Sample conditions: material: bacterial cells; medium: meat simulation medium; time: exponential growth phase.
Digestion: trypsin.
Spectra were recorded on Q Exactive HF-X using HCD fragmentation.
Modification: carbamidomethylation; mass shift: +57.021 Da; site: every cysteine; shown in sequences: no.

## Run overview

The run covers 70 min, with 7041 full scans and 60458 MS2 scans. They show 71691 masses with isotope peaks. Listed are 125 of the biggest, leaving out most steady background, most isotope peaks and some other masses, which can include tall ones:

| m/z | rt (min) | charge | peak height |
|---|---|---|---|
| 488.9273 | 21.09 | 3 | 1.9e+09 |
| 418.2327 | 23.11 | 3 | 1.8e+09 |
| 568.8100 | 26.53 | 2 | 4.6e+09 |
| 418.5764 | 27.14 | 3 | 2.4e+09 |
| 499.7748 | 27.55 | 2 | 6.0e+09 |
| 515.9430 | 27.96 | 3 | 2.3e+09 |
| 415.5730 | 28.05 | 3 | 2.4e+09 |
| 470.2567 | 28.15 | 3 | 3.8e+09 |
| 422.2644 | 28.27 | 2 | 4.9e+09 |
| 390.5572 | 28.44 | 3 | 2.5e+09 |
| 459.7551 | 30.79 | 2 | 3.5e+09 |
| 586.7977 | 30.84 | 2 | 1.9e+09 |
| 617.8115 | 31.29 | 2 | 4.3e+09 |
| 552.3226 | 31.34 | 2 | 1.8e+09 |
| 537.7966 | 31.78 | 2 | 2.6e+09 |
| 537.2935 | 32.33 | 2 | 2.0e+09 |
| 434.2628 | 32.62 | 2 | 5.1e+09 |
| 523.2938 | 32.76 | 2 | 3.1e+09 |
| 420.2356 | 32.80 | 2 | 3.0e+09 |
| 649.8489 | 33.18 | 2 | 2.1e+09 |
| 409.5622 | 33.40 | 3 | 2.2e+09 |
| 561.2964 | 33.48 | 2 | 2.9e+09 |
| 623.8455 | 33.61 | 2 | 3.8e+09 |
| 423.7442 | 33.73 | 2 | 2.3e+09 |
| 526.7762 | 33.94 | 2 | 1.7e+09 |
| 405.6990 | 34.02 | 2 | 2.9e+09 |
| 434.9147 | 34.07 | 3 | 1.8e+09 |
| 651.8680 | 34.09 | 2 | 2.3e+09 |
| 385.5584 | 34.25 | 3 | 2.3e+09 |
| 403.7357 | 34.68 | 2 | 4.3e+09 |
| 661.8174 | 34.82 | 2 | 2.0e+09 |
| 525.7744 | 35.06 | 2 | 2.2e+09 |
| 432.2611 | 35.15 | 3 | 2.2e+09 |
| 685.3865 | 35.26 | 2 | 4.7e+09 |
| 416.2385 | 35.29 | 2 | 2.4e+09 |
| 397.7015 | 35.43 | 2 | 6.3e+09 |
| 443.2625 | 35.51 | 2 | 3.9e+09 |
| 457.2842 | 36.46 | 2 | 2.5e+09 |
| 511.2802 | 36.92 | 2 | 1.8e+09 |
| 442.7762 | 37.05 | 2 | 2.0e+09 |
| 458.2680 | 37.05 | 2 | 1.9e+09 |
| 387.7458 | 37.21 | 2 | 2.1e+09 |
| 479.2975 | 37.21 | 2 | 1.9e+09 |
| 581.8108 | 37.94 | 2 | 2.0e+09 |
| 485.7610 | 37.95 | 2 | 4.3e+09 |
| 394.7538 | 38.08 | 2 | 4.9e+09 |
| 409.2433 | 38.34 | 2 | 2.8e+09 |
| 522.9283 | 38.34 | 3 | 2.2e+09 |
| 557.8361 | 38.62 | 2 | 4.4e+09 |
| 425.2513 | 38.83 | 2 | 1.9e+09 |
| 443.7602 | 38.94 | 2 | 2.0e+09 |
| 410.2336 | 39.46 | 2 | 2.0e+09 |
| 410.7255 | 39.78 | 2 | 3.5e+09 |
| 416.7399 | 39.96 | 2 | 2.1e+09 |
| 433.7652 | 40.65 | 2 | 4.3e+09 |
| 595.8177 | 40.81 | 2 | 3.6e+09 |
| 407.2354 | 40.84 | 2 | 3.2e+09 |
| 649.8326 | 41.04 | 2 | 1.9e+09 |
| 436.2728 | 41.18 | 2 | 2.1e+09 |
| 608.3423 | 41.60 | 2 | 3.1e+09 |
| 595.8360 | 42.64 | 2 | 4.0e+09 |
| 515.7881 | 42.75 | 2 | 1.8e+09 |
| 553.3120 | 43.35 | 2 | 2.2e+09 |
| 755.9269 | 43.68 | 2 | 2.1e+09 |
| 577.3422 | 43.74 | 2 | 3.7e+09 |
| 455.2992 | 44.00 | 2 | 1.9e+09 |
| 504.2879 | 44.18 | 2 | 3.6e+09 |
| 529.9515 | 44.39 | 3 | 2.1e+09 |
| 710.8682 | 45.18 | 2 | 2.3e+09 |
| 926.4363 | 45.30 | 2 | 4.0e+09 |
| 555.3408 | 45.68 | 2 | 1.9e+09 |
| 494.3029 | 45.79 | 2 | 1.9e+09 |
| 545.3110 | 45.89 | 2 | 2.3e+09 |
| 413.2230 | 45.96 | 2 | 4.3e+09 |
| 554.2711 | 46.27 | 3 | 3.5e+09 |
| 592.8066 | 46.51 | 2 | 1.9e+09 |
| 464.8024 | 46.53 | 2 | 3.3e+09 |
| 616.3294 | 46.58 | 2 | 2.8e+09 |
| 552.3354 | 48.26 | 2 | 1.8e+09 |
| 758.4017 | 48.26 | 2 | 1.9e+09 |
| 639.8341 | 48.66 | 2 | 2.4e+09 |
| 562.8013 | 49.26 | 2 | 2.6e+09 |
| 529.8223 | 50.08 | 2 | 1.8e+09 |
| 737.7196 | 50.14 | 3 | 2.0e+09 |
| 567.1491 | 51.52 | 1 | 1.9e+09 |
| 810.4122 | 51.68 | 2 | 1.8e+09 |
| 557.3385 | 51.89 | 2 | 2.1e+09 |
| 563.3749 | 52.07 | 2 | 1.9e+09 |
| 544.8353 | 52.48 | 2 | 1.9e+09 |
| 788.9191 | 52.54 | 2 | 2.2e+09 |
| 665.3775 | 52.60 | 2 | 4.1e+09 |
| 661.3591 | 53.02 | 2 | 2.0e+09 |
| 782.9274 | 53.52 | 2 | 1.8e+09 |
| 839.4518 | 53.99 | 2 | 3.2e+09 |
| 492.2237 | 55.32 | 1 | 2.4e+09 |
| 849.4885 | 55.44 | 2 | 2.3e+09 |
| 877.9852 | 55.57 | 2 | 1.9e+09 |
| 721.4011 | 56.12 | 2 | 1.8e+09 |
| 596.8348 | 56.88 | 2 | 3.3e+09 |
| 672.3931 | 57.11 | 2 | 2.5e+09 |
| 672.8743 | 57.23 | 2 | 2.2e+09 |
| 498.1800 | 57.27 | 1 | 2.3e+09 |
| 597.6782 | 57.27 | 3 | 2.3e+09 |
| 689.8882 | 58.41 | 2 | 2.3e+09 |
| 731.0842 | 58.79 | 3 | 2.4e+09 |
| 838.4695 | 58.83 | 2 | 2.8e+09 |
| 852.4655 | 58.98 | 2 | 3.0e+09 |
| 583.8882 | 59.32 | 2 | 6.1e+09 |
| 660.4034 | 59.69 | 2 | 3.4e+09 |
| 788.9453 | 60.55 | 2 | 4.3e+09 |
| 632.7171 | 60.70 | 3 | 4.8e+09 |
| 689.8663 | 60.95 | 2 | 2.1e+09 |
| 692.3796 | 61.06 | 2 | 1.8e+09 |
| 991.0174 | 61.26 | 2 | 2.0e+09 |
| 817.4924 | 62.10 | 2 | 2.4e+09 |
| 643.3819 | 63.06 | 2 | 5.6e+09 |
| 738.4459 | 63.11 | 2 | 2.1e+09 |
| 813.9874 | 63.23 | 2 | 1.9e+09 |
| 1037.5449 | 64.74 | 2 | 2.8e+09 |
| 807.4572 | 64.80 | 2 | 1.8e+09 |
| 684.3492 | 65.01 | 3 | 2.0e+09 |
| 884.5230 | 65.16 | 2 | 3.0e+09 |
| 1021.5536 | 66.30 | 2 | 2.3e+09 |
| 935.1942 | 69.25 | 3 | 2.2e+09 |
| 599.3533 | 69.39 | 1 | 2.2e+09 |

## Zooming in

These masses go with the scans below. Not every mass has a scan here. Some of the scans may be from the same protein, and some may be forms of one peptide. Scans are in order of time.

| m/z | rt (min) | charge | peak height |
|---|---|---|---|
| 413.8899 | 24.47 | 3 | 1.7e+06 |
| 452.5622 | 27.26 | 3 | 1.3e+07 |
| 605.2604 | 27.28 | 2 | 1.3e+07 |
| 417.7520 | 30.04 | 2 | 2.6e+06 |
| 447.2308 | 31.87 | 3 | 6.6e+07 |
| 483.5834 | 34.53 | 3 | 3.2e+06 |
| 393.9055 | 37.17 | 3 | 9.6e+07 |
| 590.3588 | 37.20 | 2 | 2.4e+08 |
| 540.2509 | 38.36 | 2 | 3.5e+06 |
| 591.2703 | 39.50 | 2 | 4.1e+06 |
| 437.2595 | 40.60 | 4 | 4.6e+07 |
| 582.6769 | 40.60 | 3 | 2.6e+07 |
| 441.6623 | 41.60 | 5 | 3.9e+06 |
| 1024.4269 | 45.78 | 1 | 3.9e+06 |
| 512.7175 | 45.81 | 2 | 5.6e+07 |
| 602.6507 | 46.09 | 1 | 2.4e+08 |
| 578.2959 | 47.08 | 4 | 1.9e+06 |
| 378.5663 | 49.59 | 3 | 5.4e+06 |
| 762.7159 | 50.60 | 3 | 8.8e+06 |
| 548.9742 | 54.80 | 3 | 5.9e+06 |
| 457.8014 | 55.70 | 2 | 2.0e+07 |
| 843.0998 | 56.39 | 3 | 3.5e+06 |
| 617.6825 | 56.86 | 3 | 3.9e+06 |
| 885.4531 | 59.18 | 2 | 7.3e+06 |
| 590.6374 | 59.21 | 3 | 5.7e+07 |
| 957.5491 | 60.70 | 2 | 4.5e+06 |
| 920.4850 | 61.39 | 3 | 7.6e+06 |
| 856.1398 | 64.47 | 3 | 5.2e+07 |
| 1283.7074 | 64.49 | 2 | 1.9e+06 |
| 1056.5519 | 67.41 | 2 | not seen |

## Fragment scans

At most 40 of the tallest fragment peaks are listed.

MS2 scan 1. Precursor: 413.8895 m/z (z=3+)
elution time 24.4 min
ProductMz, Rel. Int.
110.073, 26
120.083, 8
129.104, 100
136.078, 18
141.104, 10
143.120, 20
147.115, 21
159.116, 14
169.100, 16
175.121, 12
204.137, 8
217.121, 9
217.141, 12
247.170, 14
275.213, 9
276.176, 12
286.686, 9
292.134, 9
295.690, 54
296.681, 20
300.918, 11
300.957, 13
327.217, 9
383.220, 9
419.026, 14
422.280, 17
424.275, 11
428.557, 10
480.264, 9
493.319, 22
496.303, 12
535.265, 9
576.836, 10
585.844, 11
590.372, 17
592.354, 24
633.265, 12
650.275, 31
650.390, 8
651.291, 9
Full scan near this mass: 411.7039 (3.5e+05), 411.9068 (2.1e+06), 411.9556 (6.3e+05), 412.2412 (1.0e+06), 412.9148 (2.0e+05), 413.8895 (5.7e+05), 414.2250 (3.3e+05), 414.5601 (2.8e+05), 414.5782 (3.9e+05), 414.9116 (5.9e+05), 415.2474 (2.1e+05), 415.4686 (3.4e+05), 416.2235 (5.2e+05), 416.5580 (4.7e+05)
Likeliest peptide: KYQDDPAFKK (confident)
Protein: Tryptophan synthase beta chain (trpB, A0A1D2K6U1)
Peaks accounted for:
120.08,imm(F)
129.10,y1-18
136.08,imm(Y)
147.12,y1
275.21,y2
295.69,y5^2
422.28,y3
493.32,y4
590.37,y5
633.27,b5-17

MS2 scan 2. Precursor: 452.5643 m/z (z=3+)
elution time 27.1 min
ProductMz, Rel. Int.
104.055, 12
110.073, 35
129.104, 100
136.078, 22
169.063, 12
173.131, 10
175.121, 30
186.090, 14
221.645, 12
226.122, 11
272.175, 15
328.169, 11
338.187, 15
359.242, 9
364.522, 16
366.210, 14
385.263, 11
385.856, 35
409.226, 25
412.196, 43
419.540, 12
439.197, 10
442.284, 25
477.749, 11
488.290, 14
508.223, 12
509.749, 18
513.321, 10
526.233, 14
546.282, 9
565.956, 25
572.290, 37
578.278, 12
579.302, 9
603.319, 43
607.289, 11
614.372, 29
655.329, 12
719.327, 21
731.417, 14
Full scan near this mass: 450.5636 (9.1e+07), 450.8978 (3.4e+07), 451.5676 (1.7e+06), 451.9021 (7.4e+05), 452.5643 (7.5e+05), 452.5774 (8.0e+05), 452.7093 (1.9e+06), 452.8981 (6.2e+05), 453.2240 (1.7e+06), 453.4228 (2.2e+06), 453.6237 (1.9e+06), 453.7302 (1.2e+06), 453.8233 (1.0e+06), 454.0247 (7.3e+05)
Likeliest peptide: VTHGYM[+15.9949]EHLPR (confident)
Protein: Alpha/beta hydrolase (BTBSAS_10145, A0A1D2K034)
Peaks accounted for:
104.06,imm(M)
110.07,imm(H)
136.08,imm(Y)
173.13,a2
175.12,y1
272.18,y2
338.19,b3
385.26,y3
385.86,y9^3
419.54,y10^3
477.75,y8-64^2
509.75,y8^2
546.28,y9-64^2
578.28,y9^2

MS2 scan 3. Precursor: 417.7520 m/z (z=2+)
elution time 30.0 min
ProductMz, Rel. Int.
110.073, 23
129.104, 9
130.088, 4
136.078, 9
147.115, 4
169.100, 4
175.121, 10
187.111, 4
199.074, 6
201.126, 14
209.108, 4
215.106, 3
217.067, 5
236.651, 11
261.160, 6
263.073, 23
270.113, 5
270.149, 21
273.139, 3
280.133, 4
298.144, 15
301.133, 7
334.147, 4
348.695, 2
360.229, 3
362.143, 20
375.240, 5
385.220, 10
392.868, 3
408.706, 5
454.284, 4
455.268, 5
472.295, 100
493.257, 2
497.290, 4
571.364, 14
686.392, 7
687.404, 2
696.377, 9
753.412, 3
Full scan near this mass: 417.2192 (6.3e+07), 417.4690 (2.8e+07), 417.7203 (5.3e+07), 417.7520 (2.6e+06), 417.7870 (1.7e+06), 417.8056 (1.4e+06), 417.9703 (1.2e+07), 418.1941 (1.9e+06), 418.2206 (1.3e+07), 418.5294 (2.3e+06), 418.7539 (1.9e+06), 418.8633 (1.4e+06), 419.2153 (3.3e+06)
Likeliest peptide: unassigned

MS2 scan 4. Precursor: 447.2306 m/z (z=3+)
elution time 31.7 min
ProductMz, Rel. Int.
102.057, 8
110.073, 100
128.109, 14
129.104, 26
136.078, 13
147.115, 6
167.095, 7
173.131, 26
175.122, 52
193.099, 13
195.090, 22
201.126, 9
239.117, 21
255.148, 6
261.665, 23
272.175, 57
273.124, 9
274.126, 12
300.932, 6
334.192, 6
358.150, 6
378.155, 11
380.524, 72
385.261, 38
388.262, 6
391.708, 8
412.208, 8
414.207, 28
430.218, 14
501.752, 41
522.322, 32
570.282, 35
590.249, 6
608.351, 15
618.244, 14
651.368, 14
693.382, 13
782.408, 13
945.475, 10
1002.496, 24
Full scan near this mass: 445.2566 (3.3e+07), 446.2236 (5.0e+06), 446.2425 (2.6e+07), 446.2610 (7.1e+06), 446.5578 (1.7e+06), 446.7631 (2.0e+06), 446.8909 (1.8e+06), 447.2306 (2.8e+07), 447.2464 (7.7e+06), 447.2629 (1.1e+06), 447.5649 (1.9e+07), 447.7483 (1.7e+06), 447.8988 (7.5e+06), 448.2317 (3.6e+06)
Against scan 2, the neutral mass is about 16.00 Da lighter. Shared peaks include that scan's y1, y2 and y3. Moved by the same mass, divided by the ion's charge: scan 2's y8^2 to 501.75, y9^2 to 570.28, y9^3 to 380.52, y10^3 to 414.21.
Likeliest peptide: VTHGYMEHLPR (confident)
Protein: Alpha/beta hydrolase (BTBSAS_10145, A0A1D2K034)
Peaks accounted for:
102.06,imm(E)
110.07,imm(H)
136.08,imm(Y)
167.10,internal HG-28
173.13,a2
175.12,y1
195.09,internal HG
201.13,b2
239.12,internal TH
255.15,y2-17
261.67,y4^2
272.18,y2
380.52,y9^3
385.26,y3
391.71,y6^2
414.21,y10^3
501.75,y8^2
522.32,y4
570.28,y9^2
651.37,y5
782.41,y6
945.48,y7
1002.50,y8

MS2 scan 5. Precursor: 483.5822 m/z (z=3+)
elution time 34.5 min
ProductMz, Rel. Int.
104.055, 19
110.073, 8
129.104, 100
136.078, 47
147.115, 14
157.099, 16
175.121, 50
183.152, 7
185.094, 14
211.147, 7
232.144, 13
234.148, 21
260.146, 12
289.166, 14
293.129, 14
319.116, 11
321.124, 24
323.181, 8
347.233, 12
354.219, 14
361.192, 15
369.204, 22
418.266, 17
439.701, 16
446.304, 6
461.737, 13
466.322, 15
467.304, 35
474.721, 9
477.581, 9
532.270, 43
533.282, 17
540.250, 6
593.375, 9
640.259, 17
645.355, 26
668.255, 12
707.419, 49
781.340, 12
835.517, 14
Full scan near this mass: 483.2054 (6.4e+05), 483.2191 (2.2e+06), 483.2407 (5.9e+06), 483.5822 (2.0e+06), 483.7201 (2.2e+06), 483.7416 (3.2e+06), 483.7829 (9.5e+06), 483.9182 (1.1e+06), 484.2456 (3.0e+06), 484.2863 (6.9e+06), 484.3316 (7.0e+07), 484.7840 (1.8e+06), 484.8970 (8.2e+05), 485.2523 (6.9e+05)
Likeliest peptide: QKLMYDHGMIGR (likely)
Protein: Coproheme decarboxylase (hemQ, A0A1D2LJE6), if the peptide is right
Peaks accounted for:
104.06,imm(M)
110.07,imm(H)
136.08,imm(Y)
175.12,y1
232.14,y2
477.58,prec-18^3
540.25,y9^2

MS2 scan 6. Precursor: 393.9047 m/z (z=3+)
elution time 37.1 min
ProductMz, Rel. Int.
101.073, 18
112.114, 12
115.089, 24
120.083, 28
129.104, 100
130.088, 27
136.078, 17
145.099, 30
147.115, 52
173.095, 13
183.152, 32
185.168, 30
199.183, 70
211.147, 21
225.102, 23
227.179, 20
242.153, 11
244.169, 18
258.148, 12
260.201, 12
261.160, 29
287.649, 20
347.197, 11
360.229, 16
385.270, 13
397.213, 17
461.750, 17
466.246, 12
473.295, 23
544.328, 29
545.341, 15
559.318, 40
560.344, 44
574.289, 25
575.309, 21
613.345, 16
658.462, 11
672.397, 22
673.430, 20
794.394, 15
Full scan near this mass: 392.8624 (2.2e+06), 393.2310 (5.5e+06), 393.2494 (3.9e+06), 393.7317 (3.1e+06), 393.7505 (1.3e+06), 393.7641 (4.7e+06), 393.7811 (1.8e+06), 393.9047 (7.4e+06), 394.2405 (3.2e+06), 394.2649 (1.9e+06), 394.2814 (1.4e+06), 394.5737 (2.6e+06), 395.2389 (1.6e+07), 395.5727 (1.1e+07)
Likeliest peptide: AASHVLQLVNK (probable)
Protein: Alpha/beta hydrolase (BTBSAS_10145, A0A1D2K034)
Peaks accounted for:
115.09,a2
130.09,y1-17
147.12,y1
261.16,y2
360.23,y3
466.25,b5

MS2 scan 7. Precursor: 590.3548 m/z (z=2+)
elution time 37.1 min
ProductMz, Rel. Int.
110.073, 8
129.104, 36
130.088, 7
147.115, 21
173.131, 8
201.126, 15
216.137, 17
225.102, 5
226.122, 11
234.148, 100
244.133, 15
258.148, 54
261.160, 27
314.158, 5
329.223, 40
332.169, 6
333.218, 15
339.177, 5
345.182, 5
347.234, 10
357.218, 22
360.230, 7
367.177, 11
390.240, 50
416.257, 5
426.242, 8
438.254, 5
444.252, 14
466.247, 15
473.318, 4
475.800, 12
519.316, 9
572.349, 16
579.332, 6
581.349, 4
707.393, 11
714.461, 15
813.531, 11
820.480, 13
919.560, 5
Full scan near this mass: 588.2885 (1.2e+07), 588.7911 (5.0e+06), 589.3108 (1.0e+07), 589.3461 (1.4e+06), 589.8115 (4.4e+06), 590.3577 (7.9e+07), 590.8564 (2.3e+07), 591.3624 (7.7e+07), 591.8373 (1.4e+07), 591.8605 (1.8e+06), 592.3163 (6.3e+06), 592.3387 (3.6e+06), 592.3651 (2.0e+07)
The same neutral mass as scan 6, in a different charge state and at about the same time. Recurring here: scan 6's b5, y1, y2 and y3.
Likeliest peptide: AASHVLQLVNK (confident)
Protein: Alpha/beta hydrolase (BTBSAS_10145, A0A1D2K034)
Peaks accounted for:
110.07,imm(H)
129.10,y1-18
130.09,y1-17
147.12,y1
244.13,y2-17
261.16,y2
360.23,y3
367.18,b4
438.25,a5
466.25,b5
473.32,y4
475.80,y8^2
519.32,y9^2
579.33,b6
581.35,prec-18^2
707.39,b7
714.46,y6
813.53,y7
820.48,b8

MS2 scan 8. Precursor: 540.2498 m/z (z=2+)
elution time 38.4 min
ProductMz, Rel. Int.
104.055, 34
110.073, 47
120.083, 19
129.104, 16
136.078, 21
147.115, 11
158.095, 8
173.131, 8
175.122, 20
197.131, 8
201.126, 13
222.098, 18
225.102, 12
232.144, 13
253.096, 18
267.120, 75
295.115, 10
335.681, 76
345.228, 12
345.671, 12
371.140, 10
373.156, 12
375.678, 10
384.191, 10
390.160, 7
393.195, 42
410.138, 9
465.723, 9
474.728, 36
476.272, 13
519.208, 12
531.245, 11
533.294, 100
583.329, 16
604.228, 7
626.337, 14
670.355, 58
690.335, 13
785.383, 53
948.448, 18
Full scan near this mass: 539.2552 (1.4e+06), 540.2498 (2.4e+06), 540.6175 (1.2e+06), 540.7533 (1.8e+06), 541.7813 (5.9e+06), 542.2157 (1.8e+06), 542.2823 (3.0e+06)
Likeliest peptide: MYDHGMIGR (confident)
Protein: Coproheme decarboxylase (hemQ, A0A1D2LJE6)
Peaks accounted for:
104.06,imm(M)
110.07,imm(H)
136.08,imm(Y)
158.10,y1-17
175.12,y1
225.10,internal DH-28
232.14,y2
253.10,internal DH
267.12,a2
295.12,b2
335.68,y6^2
345.23,y3
384.19,y7-18^2
393.20,y7^2
465.72,y8-18^2
474.73,y8^2
476.27,y4
531.25,prec-18^2
533.29,y5
604.23,b5
670.36,y6
785.38,y7
948.45,y8

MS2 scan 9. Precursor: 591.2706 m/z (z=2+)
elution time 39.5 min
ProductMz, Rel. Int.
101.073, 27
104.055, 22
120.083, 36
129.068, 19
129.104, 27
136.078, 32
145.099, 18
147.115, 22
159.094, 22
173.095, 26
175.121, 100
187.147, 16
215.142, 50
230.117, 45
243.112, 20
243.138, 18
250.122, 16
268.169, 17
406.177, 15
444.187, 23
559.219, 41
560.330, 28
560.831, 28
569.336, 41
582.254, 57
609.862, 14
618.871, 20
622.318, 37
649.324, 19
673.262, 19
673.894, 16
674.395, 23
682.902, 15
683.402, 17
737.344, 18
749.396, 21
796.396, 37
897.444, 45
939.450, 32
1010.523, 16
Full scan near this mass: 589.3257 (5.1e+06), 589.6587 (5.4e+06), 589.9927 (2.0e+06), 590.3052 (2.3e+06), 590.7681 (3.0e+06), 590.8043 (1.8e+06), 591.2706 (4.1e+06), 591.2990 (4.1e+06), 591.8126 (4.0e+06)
Likeliest peptide: RDGDDNWFR isolated at M+1 (probable)
Protein: Coproheme decarboxylase (hemQ, A0A1D2LJE6)
Peaks accounted for:
120.08,imm(F)
159.09,imm(W)
175.12,y1
444.19,b4
559.22,b5
582.25,prec-17^2
622.32,y4
673.26,b6
737.34,y5

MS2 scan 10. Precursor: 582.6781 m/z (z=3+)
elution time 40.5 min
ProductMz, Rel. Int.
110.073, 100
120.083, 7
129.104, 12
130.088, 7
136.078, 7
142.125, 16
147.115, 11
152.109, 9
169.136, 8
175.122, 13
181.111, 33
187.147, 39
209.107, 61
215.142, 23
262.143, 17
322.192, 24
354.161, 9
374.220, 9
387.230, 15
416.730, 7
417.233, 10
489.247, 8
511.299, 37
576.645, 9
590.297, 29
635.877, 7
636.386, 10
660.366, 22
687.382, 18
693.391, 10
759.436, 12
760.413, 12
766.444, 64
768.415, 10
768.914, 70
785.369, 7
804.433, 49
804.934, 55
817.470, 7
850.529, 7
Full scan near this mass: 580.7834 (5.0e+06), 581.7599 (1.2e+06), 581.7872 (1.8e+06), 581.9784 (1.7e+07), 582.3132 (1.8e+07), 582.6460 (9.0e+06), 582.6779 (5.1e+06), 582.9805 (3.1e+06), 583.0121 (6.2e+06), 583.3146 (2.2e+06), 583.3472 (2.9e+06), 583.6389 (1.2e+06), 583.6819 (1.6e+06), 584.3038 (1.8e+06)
Likeliest peptide: LTPVRPSVHVGLVEDK (probable)
Protein: Alpha/beta hydrolase (BTBSAS_10145, A0A1D2K034)
Peaks accounted for:
110.07,imm(H)
129.10,y1-18
130.09,y1-17
147.12,y1
187.15,a2
215.14,b2
262.14,y2
511.30,y14^3
660.37,y6
759.44,y7
766.44,y14^2
850.53,b8

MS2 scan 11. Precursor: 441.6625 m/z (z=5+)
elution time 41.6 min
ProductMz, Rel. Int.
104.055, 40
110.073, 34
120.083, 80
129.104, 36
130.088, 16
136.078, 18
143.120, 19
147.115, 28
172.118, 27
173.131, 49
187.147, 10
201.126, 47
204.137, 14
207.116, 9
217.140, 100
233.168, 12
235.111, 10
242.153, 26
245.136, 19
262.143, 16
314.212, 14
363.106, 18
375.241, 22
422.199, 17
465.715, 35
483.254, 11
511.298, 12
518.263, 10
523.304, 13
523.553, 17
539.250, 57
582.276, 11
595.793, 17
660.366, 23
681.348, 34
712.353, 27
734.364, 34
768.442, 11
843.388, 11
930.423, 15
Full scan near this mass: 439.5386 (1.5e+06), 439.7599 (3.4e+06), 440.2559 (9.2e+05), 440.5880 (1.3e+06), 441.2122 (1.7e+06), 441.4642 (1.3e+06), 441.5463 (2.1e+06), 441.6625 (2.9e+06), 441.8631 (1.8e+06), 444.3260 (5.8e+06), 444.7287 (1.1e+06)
Likeliest peptide: ITDKLTPVRPSVHVGLVEDK isolated at M+1 (possible)
Protein: Alpha/beta hydrolase (BTBSAS_10145, A0A1D2K034), if the peptide is right
Peaks accounted for:
110.07,imm(H)
130.09,y1-17
147.12,y1
187.15,a2
262.14,y2
511.30,y14^3
660.37,y6

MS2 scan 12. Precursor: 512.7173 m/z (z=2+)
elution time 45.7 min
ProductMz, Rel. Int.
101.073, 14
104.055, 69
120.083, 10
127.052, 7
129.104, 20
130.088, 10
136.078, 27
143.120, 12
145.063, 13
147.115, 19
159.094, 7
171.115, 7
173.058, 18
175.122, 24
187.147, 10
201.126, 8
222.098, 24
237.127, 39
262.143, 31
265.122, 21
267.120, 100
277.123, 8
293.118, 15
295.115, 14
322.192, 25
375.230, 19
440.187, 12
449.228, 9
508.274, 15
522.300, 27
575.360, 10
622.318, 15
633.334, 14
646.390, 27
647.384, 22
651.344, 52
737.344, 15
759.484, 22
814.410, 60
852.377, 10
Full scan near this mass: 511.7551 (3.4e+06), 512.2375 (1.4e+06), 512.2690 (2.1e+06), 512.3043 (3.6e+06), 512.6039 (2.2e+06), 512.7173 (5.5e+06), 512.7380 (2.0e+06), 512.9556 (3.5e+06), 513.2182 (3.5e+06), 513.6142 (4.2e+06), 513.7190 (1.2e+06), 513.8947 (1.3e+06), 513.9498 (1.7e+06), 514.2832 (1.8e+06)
Likeliest peptide: DGDDNWFR (confident)
Protein: Coproheme decarboxylase (hemQ, A0A1D2LJE6)
Peaks accounted for:
120.08,imm(F)
145.06,a2
159.09,imm(W)
173.06,b2
175.12,y1
322.19,y2
508.27,y3
622.32,y4
737.34,y5
852.38,y6

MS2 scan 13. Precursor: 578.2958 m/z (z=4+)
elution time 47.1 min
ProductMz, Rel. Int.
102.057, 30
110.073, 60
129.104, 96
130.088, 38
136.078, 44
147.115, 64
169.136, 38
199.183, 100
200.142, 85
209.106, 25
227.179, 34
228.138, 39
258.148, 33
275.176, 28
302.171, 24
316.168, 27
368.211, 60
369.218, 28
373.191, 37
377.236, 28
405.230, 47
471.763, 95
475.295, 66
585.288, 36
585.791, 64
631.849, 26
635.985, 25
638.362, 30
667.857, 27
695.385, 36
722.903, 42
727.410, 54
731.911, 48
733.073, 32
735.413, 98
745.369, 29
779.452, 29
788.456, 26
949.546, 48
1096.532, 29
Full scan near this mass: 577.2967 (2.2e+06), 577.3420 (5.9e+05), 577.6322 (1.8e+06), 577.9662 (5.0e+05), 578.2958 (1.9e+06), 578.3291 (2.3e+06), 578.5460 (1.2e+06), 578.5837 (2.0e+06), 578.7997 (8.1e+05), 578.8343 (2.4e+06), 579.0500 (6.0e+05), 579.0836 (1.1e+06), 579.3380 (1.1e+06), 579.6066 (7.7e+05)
Likeliest peptide: PVAHPENLENLDEDAKEYVK (probable)
Protein: Alpha/beta hydrolase (BTBSAS_10145, A0A1D2K034)
Peaks accounted for:
102.06,imm(E)
110.07,imm(H)
129.10,y1-18
130.09,y1-17
136.08,imm(Y)
147.12,y1
169.14,a2
316.17,b6^2
369.22,y6^2
373.19,b7^2
377.24,a4
405.23,b4
635.99,y16^3
745.37,b7
1096.53,y9

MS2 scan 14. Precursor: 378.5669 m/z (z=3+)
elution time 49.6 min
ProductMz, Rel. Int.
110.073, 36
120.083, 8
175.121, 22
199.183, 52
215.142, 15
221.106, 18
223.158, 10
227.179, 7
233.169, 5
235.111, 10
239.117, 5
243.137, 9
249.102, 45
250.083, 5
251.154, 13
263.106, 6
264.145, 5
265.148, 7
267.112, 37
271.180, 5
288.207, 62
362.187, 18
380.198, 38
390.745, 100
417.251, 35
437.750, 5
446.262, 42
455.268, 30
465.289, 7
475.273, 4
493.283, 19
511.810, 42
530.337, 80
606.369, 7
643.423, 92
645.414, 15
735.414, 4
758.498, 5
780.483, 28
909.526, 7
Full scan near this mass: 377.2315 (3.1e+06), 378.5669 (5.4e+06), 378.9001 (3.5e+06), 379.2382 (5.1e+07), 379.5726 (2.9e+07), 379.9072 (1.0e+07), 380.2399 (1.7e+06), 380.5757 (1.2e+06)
Likeliest peptide: IDFLSAAIKR (probable)
Protein: 2-amino-4-hydroxy-6-hydroxymethyldihydropteridine diphosphokinase (folK, A0A2X0QMZ7)
Peaks accounted for:
120.08,imm(F)
175.12,y1
271.18,y5-17^2
645.41,y6
758.50,y7

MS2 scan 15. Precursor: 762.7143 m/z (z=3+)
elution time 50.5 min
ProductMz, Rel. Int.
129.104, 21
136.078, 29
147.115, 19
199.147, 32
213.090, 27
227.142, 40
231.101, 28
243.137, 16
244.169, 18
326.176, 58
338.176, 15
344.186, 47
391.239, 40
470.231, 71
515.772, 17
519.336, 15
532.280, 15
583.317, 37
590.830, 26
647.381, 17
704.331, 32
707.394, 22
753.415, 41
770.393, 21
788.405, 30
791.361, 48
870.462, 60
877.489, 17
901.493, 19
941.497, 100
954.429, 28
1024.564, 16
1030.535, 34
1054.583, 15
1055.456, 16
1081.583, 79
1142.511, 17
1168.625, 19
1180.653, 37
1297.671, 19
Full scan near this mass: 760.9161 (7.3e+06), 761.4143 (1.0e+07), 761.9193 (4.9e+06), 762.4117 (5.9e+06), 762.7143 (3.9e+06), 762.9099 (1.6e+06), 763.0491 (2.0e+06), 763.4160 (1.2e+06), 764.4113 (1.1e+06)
Likeliest peptide: THSYISVIELSTYSGDSSNPK isolated at M+1 (confident)
Protein: Coproheme decarboxylase (hemQ, A0A1D2LJE6)
Peaks accounted for:
129.10,y1-18
136.08,imm(Y)
147.12,y1
227.14,y2-17
244.17,y2
515.77,b9^2
532.28,y5
704.33,y7
770.39,b7-18
788.41,b7
791.36,y8
901.49,b8
954.43,y9
1030.54,b9
1142.51,y11

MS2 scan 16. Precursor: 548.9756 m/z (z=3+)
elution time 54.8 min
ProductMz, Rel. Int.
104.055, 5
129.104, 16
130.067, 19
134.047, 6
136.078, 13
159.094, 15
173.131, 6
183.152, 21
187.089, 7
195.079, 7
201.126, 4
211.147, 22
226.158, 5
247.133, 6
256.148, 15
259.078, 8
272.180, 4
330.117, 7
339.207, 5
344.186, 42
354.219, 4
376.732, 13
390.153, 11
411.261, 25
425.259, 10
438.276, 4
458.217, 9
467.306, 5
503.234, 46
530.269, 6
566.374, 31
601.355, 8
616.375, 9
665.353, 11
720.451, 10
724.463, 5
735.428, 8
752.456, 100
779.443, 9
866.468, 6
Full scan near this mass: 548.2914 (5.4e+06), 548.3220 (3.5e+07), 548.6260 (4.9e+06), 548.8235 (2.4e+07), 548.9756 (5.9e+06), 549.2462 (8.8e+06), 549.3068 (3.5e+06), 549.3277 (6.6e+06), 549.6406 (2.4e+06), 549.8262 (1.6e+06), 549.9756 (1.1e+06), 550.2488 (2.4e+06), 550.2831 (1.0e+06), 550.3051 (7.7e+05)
Likeliest peptide: VGALHGSLMYLLQDK (possible)
Protein: Tryptophan synthase beta chain (trpB, A0A1D2K6U1), if the peptide is right
Peaks accounted for:
104.06,imm(M)
129.10,a2
136.08,imm(Y)
187.09,y3-17^2
616.38,y5
735.43,b8
779.44,y6
866.47,b9

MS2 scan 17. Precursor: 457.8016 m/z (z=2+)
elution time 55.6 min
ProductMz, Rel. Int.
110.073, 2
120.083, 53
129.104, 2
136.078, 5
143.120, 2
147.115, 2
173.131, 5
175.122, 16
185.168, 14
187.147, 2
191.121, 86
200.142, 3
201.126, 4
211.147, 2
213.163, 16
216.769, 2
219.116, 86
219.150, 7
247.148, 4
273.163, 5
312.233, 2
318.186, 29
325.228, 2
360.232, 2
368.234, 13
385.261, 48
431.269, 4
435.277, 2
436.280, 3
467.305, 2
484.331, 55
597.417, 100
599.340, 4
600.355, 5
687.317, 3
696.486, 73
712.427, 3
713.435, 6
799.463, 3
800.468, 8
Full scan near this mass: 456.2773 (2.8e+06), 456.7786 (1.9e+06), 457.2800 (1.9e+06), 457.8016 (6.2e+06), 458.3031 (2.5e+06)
Likeliest peptide: AFVLVPLR (confident)
Protein: 2-amino-4-hydroxy-6-hydroxymethyldihydropteridine diphosphokinase (folK, A0A2X0QMZ7)
Peaks accounted for:
120.08,imm(F)
175.12,y1
185.17,internal VL-28
191.12,a2
211.15,internal PL
213.16,internal VL
219.12,b2
219.15,internal FV-28
247.15,internal FV
312.23,internal VLV
318.19,b3
360.23,internal FVL
368.23,y3-17
385.26,y3
431.27,b4
467.31,y4-17
484.33,y4
597.42,y5
696.49,y6

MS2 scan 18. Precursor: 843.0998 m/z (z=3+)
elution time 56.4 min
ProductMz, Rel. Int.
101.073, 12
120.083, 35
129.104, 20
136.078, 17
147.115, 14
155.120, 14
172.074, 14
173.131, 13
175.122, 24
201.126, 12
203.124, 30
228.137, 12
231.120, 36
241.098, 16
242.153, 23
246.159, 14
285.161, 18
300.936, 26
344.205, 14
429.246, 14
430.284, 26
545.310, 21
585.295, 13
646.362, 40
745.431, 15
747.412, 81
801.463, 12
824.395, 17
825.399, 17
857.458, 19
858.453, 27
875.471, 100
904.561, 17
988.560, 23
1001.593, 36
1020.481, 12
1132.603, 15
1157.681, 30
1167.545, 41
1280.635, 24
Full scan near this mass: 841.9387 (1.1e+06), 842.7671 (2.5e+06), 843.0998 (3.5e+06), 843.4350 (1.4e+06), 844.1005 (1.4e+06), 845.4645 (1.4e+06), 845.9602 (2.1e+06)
Likeliest peptide: VMLYFHDGGFINGSIQTTDALAR isolated at M+1 (probable) or VMLYFHDGGFIN[+0.9840]GSIQTTDALAR (unlikely)
Deamidation and a 13C precursor both add about 1 Da.
Protein: Alpha/beta hydrolase (BTBSAS_10145, A0A1D2K034)
Peaks accounted for (first sequence):
101.07,imm(Q)
120.08,imm(F)
136.08,imm(Y)
172.07,internal NG
173.13,internal SI-28
175.12,y1
201.13,internal SI
203.12,a2
228.14,internal IN
231.12,b2
242.15,internal IQ
246.16,y2
285.16,internal ING
344.21,b3
430.28,y4
545.31,y5
646.36,y6
747.41,y7
857.46,y8-18
858.45,y8-17
875.47,y8
988.56,y9
1020.48,b9
1132.60,y11
1167.55,b10
1280.64,b11

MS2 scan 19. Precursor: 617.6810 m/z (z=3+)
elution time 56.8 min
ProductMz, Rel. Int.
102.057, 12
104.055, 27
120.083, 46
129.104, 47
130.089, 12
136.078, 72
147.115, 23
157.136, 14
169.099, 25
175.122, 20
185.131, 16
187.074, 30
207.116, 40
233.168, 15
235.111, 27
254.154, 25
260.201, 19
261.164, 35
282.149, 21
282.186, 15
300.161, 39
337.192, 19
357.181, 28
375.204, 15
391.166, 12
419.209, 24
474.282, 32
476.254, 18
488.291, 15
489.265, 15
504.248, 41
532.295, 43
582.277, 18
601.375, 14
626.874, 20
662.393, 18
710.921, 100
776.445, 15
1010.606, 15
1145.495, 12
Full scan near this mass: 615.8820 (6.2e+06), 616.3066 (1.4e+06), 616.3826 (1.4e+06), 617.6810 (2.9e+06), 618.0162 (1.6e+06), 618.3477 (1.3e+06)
Likeliest peptide: EGIMPALESSHAIALALK (probable)
Protein: Tryptophan synthase beta chain (trpB, A0A1D2K6U1)
Peaks accounted for:
102.06,a1
104.06,imm(M)
129.10,y1-18
130.09,y1-17
147.12,y1
187.07,b2
260.20,y2
282.15,b3-18
282.19,internal PAL
300.16,b3
626.87,y12^2
662.39,y13^2
710.92,y14^2
776.45,y15^2
1010.61,y10

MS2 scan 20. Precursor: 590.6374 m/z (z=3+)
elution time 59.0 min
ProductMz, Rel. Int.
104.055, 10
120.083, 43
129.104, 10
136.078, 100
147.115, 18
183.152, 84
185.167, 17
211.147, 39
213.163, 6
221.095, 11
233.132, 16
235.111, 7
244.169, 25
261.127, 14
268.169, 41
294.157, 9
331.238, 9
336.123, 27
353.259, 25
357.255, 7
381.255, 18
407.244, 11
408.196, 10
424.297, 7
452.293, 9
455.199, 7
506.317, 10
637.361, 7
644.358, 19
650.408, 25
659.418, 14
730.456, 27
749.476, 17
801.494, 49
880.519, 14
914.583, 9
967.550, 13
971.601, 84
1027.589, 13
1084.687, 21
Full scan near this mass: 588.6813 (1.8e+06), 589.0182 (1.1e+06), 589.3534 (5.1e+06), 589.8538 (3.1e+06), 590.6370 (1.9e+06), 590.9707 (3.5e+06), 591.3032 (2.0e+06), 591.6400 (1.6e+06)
Likeliest peptide: YGDFPYFMVGVHLPK (confident)
Protein: Coproheme decarboxylase (hemQ, A0A1D2LJE6)
Peaks accounted for:
104.06,imm(M)
120.08,imm(F)
129.10,y1-18
136.08,imm(Y)
147.12,y1
221.10,b2
244.17,y2
336.12,b3
357.26,y3
407.24,internal GVHL
408.20,internal FPY
644.36,y11^2
650.41,y6
749.48,y7
880.52,y8
1027.59,y9

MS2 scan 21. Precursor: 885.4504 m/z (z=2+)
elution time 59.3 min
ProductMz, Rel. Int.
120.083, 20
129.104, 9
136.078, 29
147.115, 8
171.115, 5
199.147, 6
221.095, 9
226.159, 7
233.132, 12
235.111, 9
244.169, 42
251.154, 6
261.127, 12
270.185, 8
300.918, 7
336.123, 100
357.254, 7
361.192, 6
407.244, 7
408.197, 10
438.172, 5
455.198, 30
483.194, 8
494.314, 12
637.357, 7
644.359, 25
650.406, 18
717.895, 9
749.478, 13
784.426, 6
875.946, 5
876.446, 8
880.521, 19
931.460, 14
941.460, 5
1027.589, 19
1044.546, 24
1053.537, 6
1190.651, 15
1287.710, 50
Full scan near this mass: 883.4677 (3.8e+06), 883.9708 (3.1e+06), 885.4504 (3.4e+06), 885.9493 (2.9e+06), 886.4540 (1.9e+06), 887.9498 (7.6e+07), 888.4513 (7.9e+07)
Same neutral mass as scan 20, in a different charge state and at about the same time. The peaks in common include scan 20's y1, y2, y3, y6, y7, y8, y9 and y11^2.
Likeliest peptide: YGDFPYFMVGVHLPK (confident)
Protein: Coproheme decarboxylase (hemQ, A0A1D2LJE6)
Peaks accounted for:
120.08,imm(F)
129.10,y1-18
136.08,imm(Y)
147.12,y1
221.10,b2
226.16,y2-18
233.13,internal PY-28
244.17,y2
251.15,internal HL
261.13,internal PY
336.12,b3
357.25,y3
407.24,internal GVHL
408.20,internal FPY
455.20,a4
483.19,b4
494.31,y4
644.36,y11^2
650.41,y6
717.90,y12^2
749.48,y7
876.45,prec-18^2
880.52,y8
1027.59,y9
1190.65,y10
1287.71,y11

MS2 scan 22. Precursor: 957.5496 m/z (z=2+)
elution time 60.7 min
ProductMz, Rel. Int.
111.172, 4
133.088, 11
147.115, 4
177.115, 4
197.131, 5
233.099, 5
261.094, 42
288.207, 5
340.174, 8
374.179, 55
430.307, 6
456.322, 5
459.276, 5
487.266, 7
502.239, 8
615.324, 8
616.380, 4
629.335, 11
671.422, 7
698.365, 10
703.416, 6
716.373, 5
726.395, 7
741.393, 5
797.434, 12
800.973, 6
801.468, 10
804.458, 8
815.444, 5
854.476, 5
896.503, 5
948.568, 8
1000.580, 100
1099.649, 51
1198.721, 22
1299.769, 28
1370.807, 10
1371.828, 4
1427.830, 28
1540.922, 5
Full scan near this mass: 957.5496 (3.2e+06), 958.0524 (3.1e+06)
Likeliest peptide: MELLGATVVPVTSGEGLLK (confident)
Protein: Tryptophan synthase beta chain (trpB, A0A1D2K6U1)
Peaks accounted for:
147.12,y1
197.13,internal VP
233.10,a2
261.09,b2
374.18,b3
430.31,y4
487.27,b4
615.32,b6
616.38,y6
698.37,b7-18
716.37,b7
797.43,b8-18
804.46,y8
815.44,b8
896.50,b9-18
1000.58,y10
1099.65,y11
1198.72,y12
1299.77,y13
1370.81,y14
1427.83,y15
1540.92,y16

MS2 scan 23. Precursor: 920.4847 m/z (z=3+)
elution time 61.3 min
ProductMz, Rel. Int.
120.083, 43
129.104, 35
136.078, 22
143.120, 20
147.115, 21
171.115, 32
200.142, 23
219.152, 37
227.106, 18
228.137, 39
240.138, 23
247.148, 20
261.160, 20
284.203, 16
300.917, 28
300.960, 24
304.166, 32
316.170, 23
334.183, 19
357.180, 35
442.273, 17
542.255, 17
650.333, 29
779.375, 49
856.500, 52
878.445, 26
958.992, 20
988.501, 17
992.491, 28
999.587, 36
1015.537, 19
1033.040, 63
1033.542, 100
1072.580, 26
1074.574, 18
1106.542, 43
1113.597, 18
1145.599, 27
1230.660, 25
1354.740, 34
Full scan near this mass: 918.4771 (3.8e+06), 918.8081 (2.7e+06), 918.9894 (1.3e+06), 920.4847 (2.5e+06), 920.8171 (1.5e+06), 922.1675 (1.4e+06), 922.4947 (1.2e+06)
Likeliest peptide: ADLGLM[+15.9949]LLRPELSDLNNVENQFNK (probable)
Protein: Coproheme decarboxylase (hemQ, A0A1D2LJE6)
Peaks accounted for:
120.08,imm(F)
129.10,y1-18
147.12,y1
261.16,y2
284.20,internal LGL
357.18,b4
542.26,internal PELSD
650.33,y5
779.38,y6
878.45,y7
958.99,y16^2
992.49,y8
999.59,b9
1015.54,y17^2
1106.54,y9
1113.60,y19-64^2
1145.60,y19^2
1230.66,y21^2

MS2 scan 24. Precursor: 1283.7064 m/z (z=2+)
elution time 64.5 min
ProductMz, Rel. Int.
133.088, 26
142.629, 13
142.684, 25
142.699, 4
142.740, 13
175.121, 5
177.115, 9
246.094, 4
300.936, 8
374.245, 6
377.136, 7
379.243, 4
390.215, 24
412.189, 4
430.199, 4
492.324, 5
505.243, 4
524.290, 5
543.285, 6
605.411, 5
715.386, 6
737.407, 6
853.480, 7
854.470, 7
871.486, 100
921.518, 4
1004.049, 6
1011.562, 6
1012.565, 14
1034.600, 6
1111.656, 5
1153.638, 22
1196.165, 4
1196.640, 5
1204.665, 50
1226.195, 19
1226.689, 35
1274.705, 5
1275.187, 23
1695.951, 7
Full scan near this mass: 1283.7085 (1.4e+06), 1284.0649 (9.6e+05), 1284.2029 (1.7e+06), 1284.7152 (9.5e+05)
Likeliest peptide: DLSNLPPALIISAQFDPLRDQSR (probable)
Protein: Alpha/beta hydrolase (BTBSAS_10145, A0A1D2K034)
Peaks accounted for:
175.12,y1
390.22,y3
412.19,b4-18
430.20,b4
492.32,internal PPALI
505.24,y4
543.29,b5
605.41,internal PPALII
853.48,y7-18
871.49,y7
921.52,b9
1004.05,y18-17^2
1012.57,y18^2
1034.60,b10
1196.64,b22^2
1226.20,y22^2
1226.69,y22^2 13C
1274.71,prec-18^2
1275.19,prec-17^2

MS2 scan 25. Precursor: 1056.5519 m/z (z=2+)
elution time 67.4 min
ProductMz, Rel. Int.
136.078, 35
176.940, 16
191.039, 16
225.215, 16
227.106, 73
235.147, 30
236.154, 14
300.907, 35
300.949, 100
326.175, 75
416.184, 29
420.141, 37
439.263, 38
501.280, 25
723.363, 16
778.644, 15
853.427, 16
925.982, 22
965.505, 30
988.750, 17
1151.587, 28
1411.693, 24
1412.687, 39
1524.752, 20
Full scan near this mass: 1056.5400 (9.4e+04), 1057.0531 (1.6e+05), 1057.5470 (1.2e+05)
Likeliest peptide: YVPEVLMESVLELNDAYK (probable)
Protein: Tryptophan synthase beta chain (trpB, A0A1D2K6U1)
Peaks accounted for:
723.36,y6
1151.59,y10
1524.75,y13

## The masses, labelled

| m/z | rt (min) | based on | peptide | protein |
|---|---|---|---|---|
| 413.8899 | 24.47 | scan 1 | KYQDDPAFKK | trpB |
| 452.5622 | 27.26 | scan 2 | VTHGYM[+15.9949]EHLPR | Alpha/beta hydrolase (A0A1D2K034) |
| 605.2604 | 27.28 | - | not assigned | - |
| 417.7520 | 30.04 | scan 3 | not assigned | - |
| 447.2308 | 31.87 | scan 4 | VTHGYMEHLPR | Alpha/beta hydrolase (A0A1D2K034) |
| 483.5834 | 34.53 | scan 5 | QKLMYDHGMIGR (uncertain) | hemQ, if the peptide is right |
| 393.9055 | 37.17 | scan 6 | AASHVLQLVNK | Alpha/beta hydrolase (A0A1D2K034) |
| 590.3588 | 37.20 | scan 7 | AASHVLQLVNK | Alpha/beta hydrolase (A0A1D2K034) |
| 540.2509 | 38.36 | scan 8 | MYDHGMIGR | hemQ |
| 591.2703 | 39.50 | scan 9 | RDGDDNWFR isolated at M+1 | hemQ |
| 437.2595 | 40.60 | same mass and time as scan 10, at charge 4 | LTPVRPSVHVGLVEDK | Alpha/beta hydrolase (A0A1D2K034) |
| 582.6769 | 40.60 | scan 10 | LTPVRPSVHVGLVEDK | Alpha/beta hydrolase (A0A1D2K034) |
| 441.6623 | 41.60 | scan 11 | ITDKLTPVRPSVHVGLVEDK isolated at M+1 (uncertain) | Alpha/beta hydrolase (A0A1D2K034), if the peptide is right |
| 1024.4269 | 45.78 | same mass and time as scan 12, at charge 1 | DGDDNWFR | hemQ |
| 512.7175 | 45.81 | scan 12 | DGDDNWFR | hemQ |
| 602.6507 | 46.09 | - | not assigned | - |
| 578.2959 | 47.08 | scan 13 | PVAHPENLENLDEDAKEYVK | Alpha/beta hydrolase (A0A1D2K034) |
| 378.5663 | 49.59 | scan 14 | IDFLSAAIKR | folK |
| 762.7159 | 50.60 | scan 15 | THSYISVIELSTYSGDSSNPK isolated at M+1 | hemQ |
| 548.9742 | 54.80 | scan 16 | VGALHGSLMYLLQDK (uncertain) | trpB, if the peptide is right |
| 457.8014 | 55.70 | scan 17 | AFVLVPLR | folK |
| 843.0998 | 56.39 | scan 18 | VMLYFHDGGFINGSIQTTDALAR isolated at M+1 | Alpha/beta hydrolase (A0A1D2K034) |
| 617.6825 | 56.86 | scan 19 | EGIMPALESSHAIALALK | trpB |
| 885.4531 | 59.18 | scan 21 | YGDFPYFMVGVHLPK | hemQ |
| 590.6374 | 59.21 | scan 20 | YGDFPYFMVGVHLPK | hemQ |
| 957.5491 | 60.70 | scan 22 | MELLGATVVPVTSGEGLLK | trpB |
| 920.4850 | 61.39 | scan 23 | ADLGLM[+15.9949]LLRPELSDLNNVENQFNK | hemQ |
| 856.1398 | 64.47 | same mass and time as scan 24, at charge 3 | DLSNLPPALIISAQFDPLRDQSR | Alpha/beta hydrolase (A0A1D2K034) |
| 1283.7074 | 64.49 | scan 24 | DLSNLPPALIISAQFDPLRDQSR | Alpha/beta hydrolase (A0A1D2K034) |
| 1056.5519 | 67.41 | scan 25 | YVPEVLMESVLELNDAYK | trpB |

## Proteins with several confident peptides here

- Scans 1, 19, 22 and 25: 4 peptides of Tryptophan synthase beta chain (trpB, A0A1D2K6U1). These scans cover residues 19-46, 153-171 and 347-364 of its 399 residues. Scan 16 may belong here too.
- Scans 2, 4, 6, 7, 10, 13, 18 and 24: 6 peptides of Alpha/beta hydrolase (BTBSAS_10145, A0A1D2K034). These scans cover residues 34-53, 74-89, 114-136, 280-302 and 323-344 of its 347 residues. Scan 11 may belong here too.
- Scans 8, 9, 12, 15, 20, 21 and 23: 6 peptides of Coproheme decarboxylase (hemQ, A0A1D2LJE6). These scans cover residues 68-91, 101-121, 149-157, 167-175 and 224-238 of its 247 residues. Scan 5 may belong here too.
- Scans 14 and 17: 2 peptides of 2-amino-4-hydroxy-6-hydroxymethyldihydropteridine diphosphokinase (folK, A0A2X0QMZ7). These scans cover residues 16-25 and 122-129 of its 157 residues.